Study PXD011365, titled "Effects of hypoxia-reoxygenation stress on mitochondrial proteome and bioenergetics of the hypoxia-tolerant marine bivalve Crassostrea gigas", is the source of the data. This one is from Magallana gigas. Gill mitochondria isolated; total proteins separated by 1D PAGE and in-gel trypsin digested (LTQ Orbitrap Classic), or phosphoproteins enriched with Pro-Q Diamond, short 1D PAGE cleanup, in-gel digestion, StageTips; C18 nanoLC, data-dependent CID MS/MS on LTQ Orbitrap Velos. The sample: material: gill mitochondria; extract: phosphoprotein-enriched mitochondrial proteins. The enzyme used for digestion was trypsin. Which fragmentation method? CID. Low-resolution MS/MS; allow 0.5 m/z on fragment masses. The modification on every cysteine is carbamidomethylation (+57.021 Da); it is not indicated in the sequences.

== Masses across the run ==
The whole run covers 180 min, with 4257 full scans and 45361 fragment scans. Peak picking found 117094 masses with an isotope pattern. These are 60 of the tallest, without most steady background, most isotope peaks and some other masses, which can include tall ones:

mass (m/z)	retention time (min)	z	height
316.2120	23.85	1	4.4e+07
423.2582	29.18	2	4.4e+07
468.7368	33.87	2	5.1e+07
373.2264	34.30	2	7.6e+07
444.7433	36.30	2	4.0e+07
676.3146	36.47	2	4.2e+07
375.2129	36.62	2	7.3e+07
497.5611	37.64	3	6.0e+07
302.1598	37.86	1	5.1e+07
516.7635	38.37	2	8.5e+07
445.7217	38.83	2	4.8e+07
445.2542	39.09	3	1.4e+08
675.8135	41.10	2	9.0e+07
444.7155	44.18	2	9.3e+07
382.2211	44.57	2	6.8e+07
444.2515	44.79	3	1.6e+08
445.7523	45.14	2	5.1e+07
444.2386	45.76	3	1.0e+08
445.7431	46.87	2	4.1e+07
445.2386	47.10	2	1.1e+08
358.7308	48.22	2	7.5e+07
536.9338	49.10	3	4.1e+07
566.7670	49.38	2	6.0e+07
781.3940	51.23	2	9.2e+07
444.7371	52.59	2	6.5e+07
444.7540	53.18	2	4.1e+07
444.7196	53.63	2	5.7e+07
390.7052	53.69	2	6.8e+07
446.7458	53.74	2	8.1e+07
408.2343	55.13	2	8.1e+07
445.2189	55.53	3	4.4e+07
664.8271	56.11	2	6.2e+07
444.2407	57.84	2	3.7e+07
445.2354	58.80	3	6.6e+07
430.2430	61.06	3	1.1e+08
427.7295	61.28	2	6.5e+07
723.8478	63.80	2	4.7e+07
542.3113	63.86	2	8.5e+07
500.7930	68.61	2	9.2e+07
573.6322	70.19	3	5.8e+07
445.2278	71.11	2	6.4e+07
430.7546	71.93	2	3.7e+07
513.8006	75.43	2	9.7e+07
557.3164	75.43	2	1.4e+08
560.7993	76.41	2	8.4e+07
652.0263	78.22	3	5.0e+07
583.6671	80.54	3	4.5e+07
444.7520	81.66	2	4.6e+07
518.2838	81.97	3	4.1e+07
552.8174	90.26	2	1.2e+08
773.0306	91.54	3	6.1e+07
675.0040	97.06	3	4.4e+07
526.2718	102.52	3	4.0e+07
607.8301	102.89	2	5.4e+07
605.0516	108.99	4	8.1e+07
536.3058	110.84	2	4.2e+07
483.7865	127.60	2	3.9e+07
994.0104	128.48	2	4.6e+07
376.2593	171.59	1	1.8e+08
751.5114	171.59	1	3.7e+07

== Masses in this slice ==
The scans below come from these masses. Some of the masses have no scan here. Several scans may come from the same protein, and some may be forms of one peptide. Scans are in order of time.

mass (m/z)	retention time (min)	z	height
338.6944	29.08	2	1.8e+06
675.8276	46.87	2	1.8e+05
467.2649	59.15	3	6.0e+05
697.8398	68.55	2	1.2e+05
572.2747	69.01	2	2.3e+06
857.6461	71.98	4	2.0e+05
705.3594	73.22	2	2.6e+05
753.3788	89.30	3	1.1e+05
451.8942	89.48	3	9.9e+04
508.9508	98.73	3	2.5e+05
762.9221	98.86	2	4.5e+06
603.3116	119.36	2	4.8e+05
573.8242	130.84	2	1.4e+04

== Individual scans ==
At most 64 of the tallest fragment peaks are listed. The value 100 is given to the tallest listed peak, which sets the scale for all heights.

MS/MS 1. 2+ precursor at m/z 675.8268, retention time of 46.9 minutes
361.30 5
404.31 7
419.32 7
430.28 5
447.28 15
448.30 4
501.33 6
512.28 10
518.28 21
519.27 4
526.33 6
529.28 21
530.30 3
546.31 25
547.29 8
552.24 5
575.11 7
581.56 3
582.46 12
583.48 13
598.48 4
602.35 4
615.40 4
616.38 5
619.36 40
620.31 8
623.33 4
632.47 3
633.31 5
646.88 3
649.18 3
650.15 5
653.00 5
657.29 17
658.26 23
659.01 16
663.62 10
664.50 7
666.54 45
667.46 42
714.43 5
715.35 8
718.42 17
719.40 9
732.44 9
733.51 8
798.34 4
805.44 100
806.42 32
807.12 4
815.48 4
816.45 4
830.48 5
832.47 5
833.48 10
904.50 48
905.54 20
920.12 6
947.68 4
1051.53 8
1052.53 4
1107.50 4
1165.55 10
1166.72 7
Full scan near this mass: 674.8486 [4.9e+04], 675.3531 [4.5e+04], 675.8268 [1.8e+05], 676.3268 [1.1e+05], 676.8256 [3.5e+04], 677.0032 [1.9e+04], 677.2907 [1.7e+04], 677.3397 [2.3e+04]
Candidates, best first:
- NSDSGGTVTAGEKK | 65%
Peaks accounted for: 633.31 is y6, 732.44 is y7, 833.48 is y8, 518.28 is b6, 619.36 is b7, 718.42 is b8, 615.40 is y6-H2O, 616.38 is y6-NH3, 714.43 is y7-H2O, 815.48 is y8-H2O, 501.33 is b6-NH3, 602.35 is b7-NH3, 666.54 is precursor-H2O++, 519.27 is b6 iso1, 620.31 is b7 iso1, 719.40 is b8 iso1

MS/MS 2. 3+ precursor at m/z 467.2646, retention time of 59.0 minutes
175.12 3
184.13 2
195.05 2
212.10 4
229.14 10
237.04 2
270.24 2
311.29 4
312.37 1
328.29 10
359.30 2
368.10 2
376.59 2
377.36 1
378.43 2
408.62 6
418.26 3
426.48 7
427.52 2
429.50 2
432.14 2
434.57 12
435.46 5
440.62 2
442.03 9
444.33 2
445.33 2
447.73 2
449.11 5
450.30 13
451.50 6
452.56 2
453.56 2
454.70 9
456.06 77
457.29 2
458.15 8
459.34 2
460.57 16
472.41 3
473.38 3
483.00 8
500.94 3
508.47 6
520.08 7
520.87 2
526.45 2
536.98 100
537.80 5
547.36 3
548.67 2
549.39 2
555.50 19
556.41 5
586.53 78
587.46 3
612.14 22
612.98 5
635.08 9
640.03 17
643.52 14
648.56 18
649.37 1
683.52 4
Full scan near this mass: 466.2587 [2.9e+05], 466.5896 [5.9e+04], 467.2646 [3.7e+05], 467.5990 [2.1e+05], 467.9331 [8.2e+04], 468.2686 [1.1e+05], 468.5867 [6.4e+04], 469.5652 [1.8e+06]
Candidates, best first: unassigned

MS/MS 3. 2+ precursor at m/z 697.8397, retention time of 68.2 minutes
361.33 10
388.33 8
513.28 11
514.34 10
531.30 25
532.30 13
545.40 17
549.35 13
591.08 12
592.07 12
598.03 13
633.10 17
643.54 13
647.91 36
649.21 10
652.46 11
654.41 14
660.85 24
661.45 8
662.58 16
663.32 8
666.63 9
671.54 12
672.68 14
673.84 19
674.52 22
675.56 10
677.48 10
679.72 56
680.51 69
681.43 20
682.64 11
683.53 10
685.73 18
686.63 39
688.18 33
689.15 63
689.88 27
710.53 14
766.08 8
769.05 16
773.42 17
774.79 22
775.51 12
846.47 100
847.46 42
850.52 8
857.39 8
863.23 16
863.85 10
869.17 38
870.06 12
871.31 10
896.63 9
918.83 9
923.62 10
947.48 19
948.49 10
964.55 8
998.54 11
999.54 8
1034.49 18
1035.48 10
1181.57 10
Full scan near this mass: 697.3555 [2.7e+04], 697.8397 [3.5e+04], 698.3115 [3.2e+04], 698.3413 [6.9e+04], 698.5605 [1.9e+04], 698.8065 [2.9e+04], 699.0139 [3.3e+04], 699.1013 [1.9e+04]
Candidates, best first:
- VNFSTPEMAATAR | 99%
Peaks accounted for: 846.47 is y8, 947.48 is y9, 1034.49 is y10, 1181.57 is y11, 361.33 is b3, 549.35 is b5, 775.51 is b7, 531.30 is b5-H2O, 689.15 is precursor-H2O++, 847.46 is y8 iso1, 948.49 is y9 iso1, 1035.48 is y10 iso1

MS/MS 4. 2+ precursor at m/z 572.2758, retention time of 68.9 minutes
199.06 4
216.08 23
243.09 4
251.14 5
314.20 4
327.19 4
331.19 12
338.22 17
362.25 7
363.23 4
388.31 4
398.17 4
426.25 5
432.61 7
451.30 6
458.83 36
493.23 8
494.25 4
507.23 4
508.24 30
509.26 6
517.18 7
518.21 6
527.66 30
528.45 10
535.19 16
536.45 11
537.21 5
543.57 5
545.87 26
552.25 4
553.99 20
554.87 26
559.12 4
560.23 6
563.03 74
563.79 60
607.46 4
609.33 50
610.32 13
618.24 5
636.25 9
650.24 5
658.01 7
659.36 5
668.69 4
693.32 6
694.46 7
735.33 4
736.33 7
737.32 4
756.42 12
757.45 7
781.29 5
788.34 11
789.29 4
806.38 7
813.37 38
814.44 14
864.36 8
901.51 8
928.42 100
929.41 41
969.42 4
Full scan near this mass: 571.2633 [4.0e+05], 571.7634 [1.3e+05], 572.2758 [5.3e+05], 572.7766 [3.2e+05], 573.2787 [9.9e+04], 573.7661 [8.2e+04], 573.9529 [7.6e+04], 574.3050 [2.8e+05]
Candidates, best first:
- SQDGFTGLYR | 99%
Peaks accounted for: 338.22 is y2, 451.30 is y3, 508.24 is y4, 609.33 is y5, 756.42 is y6, 813.37 is y7, 928.42 is y8, 216.08 is b2, 331.19 is b3, 535.19 is b5, 636.25 is b6, 693.32 is b7, 806.38 is b8, 969.42 is b9, 199.06 is b2-NH3, 314.20 is b3-NH3, 517.18 is b5-H2O, 618.24 is b6-H2O, 788.34 is b8-H2O, 507.23 is a5, 563.03 is precursor-H2O++, 509.26 is y4 iso1, 610.32 is y5 iso1, 757.45 is y6 iso1, 814.44 is y7 iso1, 929.41 is y8 iso1

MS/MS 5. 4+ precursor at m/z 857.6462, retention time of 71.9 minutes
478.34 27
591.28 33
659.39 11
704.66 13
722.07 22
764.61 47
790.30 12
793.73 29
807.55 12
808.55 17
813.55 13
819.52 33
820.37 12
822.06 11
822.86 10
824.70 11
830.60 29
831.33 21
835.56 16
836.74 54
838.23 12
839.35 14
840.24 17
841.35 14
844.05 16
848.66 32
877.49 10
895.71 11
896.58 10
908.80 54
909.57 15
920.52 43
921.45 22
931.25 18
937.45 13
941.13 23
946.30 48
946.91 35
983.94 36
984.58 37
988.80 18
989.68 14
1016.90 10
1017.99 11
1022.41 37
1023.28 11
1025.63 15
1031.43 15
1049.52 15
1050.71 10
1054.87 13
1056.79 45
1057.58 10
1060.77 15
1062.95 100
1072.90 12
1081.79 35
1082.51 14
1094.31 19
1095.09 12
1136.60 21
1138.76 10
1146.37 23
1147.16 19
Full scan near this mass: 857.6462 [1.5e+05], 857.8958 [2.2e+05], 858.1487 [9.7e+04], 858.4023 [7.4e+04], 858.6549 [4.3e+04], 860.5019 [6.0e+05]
Candidates, best first:
- LQPRPPAEGVQKEDEDADGEESETDIIDDTK picked at isotope +1 | 85%
Peaks accounted for: 478.34 is y4, 591.28 is y5, 819.52 is y7, 920.52 is y8, 1049.52 is y9, 1136.60 is y10, 838.23 is b15++, 895.71 is b16++, 931.25 is b17++, 988.80 is b18++, 1081.79 is b20++, 1146.37 is b21++, 764.61 is b21+++, 836.74 is b23+++, 908.80 is b25+++, 983.94 is b27+++, 1022.41 is b28+++, 1062.95 is y29+++ or y19++, 820.37 is y7 iso1, 921.45 is y8 iso1, 1050.71 is y9 iso1

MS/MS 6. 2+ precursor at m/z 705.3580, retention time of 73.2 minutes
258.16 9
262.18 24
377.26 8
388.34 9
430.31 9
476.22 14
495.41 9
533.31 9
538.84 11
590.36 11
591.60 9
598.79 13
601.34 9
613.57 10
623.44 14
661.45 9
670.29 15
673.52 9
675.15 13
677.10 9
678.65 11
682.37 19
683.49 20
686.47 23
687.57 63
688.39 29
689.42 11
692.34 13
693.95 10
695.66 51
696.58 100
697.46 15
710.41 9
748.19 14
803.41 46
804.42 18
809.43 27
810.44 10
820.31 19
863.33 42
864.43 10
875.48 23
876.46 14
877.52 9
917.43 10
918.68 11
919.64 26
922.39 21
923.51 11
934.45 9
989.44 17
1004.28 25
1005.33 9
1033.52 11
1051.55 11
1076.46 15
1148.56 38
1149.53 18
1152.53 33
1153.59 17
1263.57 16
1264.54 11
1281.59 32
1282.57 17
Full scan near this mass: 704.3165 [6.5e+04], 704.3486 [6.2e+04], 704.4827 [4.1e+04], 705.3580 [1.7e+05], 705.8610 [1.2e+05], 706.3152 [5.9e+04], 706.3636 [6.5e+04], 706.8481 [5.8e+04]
Candidates, best first:
- KETELVSFVDDK | 99%
Peaks accounted for: 262.18 is y2, 377.26 is y3, 476.22 is y4, 710.41 is y6, 809.43 is y7, 922.39 is y8, 1051.55 is y9, 1152.53 is y10, 1281.59 is y11, 258.16 is b2, 601.34 is b5, 934.45 is b8, 1033.52 is b9, 1148.56 is b10, 1263.57 is b11, 692.34 is y6-H2O, 682.37 is b6-H2O, 917.43 is b8-NH3, 696.58 is precursor-H2O++, 810.44 is y7 iso1, 923.51 is y8 iso1, 1149.53 is b10 iso1, 1153.59 is y10 iso1, 1282.57 is y11 iso1

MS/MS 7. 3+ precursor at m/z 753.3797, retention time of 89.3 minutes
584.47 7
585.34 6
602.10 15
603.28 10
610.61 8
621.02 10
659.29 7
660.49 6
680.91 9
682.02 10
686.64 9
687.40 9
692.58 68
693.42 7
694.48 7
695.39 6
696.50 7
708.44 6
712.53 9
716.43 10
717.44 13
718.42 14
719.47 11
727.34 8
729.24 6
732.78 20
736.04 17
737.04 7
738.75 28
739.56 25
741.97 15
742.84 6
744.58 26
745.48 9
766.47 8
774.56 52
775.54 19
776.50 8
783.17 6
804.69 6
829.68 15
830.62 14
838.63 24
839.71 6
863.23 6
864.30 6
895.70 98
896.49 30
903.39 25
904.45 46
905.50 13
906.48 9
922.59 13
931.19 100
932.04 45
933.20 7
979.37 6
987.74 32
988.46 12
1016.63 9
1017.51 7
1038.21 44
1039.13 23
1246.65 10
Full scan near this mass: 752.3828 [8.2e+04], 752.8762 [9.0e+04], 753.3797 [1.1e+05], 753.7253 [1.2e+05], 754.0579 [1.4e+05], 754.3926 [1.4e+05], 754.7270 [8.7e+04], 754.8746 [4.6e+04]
Candidates, best first: unassigned

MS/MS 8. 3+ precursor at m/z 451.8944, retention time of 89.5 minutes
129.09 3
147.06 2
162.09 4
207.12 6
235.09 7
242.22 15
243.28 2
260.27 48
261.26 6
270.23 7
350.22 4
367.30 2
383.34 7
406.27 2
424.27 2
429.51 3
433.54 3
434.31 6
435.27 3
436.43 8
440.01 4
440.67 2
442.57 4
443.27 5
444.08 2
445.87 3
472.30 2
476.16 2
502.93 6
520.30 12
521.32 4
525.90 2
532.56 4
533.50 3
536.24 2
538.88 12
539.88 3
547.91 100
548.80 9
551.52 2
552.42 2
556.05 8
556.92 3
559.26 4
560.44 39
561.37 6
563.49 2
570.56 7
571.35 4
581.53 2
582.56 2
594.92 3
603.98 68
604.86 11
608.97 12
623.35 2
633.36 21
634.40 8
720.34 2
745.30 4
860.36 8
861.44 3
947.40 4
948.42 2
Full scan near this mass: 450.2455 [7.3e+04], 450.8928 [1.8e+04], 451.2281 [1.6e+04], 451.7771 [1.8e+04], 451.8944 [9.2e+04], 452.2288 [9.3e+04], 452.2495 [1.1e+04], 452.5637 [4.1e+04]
Candidates, best first:
- FSDWSKDLDIK | 99%
Peaks accounted for: 147.06 is y1, 260.27 is y2, 502.93 is y8++, 560.44 is y9++, 603.98 is y10++, 235.09 is b2, 350.22 is b3, 536.24 is b4, 623.35 is b5, 547.91 is b9++, 129.09 is y1-H2O, 242.22 is y2-H2O, 538.88 is b9-H2O++, 207.12 is a2

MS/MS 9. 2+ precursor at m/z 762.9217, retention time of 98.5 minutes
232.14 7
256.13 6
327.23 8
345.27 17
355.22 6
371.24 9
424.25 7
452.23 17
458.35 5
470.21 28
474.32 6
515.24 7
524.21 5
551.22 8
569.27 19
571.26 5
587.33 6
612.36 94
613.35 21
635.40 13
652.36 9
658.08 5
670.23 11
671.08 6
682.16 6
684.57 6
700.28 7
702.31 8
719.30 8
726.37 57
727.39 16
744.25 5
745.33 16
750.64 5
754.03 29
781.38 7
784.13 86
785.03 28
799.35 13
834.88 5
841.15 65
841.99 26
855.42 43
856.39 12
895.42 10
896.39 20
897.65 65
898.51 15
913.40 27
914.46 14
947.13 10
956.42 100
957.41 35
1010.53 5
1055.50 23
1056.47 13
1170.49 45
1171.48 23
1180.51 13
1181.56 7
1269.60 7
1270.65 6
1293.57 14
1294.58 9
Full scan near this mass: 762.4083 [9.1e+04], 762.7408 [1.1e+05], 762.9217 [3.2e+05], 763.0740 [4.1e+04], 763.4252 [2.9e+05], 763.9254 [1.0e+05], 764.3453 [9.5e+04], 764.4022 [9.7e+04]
Candidates, best first:
- VGVVDVTENPGLLGR | 99%
Peaks accounted for: 232.14 is y2, 345.27 is y3, 458.35 is y4, 515.24 is y5, 612.36 is y6, 726.37 is y7, 855.42 is y8, 956.42 is y9, 1055.50 is y10, 1170.49 is y11, 1269.60 is y12, 635.40 is y12++, 256.13 is b3, 355.22 is b4, 470.21 is b5, 569.27 is b6, 670.23 is b7, 799.35 is b8, 913.40 is b9, 1010.53 is b10, 1180.51 is b12, 1293.57 is b13, 452.23 is b5-H2O, 551.22 is b6-H2O, 652.36 is b7-H2O, 781.38 is b8-H2O, 895.42 is b9-H2O, 896.39 is b9-NH3, 754.03 is precursor-H2O++, 613.35 is y6 iso1, 671.08 is b7 iso1, 727.39 is y7 iso1, 856.39 is y8 iso1, 914.46 is b9 iso1, 957.41 is y9 iso1, 1056.47 is y10 iso1, 1171.48 is y11 iso1, 1181.56 is b12 iso1, 1270.65 is y12 iso1, 1294.58 is b13 iso1

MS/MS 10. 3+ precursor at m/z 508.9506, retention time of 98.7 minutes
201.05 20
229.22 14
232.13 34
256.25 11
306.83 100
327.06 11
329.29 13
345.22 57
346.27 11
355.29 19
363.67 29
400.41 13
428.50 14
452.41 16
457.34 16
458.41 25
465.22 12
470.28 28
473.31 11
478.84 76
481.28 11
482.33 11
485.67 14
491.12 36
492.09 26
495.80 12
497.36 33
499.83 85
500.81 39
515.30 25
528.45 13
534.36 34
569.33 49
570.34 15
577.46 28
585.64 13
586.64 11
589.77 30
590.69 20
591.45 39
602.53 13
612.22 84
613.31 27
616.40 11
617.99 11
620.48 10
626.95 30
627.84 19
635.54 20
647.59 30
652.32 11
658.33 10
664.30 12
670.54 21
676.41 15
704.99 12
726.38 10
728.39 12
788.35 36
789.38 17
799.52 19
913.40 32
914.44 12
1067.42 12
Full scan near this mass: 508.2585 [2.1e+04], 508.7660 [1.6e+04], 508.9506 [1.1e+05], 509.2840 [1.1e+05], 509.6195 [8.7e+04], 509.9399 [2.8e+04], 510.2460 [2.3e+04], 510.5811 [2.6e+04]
Same neutral mass as scan 9, at another charge and at about the same time. The peaks in common include that scan's b9, y2, y3, y4, y5, y6, y7 and y12++.
Candidates, best first:
- VGVVDVTENPGLLGR | 99%
Peaks accounted for: 232.13 is y2, 345.22 is y3, 458.41 is y4, 515.30 is y5, 612.22 is y6, 306.83 is y6++, 726.38 is y7, 363.67 is y7++, 428.50 is y8++, 478.84 is y9++, 528.45 is y10++, 635.54 is y12++, 256.25 is b3, 355.29 is b4, 470.28 is b5, 569.33 is b6, 799.52 is b8, 400.41 is b8++, 913.40 is b9, 457.34 is b9++, 534.36 is b11++, 647.59 is b13++, 497.36 is y5-H2O, 652.32 is b7-H2O, 570.34 is b6 iso1, 613.31 is y6 iso1, 914.44 is b9 iso1

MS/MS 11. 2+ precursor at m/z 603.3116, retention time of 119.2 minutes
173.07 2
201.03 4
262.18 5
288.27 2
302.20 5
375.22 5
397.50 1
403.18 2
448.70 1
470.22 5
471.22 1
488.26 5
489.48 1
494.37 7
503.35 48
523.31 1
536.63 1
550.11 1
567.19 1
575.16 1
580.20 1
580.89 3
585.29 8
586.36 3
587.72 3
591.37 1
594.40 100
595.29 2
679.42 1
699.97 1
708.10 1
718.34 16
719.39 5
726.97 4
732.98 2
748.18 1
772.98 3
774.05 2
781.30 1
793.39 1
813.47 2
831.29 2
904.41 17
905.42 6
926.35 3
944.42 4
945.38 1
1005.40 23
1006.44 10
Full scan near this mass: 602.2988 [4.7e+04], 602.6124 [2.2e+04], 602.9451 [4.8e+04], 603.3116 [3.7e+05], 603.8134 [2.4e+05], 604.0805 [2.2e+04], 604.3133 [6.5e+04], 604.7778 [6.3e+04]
Candidates, best first:
- SLTWDDLISR | 99%
Peaks accounted for: 262.18 is y2, 375.22 is y3, 718.34 is y6, 904.41 is y7, 1005.40 is y8, 503.35 is y8++, 201.03 is b2, 831.29 is b7, 944.42 is b8, 470.22 is b4-H2O, 813.47 is b7-H2O, 926.35 is b8-H2O, 173.07 is a2, 594.40 is precursor-H2O++, 719.39 is y6 iso1, 905.42 is y7 iso1, 945.38 is b8 iso1, 1006.44 is y8 iso1

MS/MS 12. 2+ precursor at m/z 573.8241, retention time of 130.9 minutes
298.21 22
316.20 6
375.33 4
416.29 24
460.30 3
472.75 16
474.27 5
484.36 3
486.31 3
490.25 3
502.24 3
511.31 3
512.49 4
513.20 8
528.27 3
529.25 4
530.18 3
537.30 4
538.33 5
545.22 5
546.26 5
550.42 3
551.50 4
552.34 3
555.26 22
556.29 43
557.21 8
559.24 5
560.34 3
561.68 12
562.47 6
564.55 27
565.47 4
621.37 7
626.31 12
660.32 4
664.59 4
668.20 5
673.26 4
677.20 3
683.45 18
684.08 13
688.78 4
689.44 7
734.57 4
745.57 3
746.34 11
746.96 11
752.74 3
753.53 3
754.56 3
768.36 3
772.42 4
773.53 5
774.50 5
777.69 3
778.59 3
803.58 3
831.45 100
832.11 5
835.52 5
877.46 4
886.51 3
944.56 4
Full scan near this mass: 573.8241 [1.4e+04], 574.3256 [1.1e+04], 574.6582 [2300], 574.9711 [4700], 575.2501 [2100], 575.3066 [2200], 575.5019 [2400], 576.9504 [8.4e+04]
Candidates, best first:
- DSLPLFVDLK | 99%
Peaks accounted for: 375.33 is y3, 474.27 is y4, 621.37 is y5, 734.57 is y6, 831.45 is y7, 416.29 is y7++, 944.56 is y8, 472.75 is y8++, 316.20 is b3, 673.26 is b6, 772.42 is b7, 298.21 is b3-H2O

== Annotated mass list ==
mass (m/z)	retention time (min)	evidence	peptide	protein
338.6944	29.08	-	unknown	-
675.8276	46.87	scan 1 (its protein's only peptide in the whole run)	NSDSGGTVTAGEKK (uncertain)	Uncharacterized protein (A0A8W8JKZ8), if the peptide is right (rests on one peptide)
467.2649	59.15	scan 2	unknown	-
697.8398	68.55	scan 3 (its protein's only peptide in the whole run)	VNFSTPEMAATAR	Calcipressin-1 (K1PT02) (rests on one peptide)
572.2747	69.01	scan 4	SQDGFTGLYR	Mitochondrial carrier-like protein 2 (K1RP69)
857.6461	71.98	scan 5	LQPRPPAEGVQKEDEDADGEESETDIIDDTK picked at isotope +1	Thioredoxin domain-containing protein (A0A8W8I334)
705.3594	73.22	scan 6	KETELVSFVDDK	Thioredoxin domain-containing protein (A0A8W8I334)
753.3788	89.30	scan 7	unknown	-
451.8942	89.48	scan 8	FSDWSKDLDIK	Thioredoxin domain-containing protein (A0A8W8I334)
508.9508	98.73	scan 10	VGVVDVTENPGLLGR	Thioredoxin domain-containing protein (A0A8W8I334)
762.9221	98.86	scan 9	VGVVDVTENPGLLGR	Thioredoxin domain-containing protein (A0A8W8I334)
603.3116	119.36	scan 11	SLTWDDLISR	Dynein heavy chain 10, axonemal (K1R5R4)
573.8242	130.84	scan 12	DSLPLFVDLK	Dynein heavy chain 10, axonemal (K1R5R4)

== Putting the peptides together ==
- Scans 5, 6, 8, 9 and 10: 4 peptides of Thioredoxin domain-containing protein (A0A8W8I334, Magallana gigas). These scans cover residues 59-84, 145-156 and 245-275 of its 294 residues.
- Scans 11 and 12: 2 peptides of Dynein heavy chain 10, axonemal (CGI_10024887, K1R5R4, Magallana gigas). These scans cover residues 50-59 and 1569-1578 of its 5116 residues.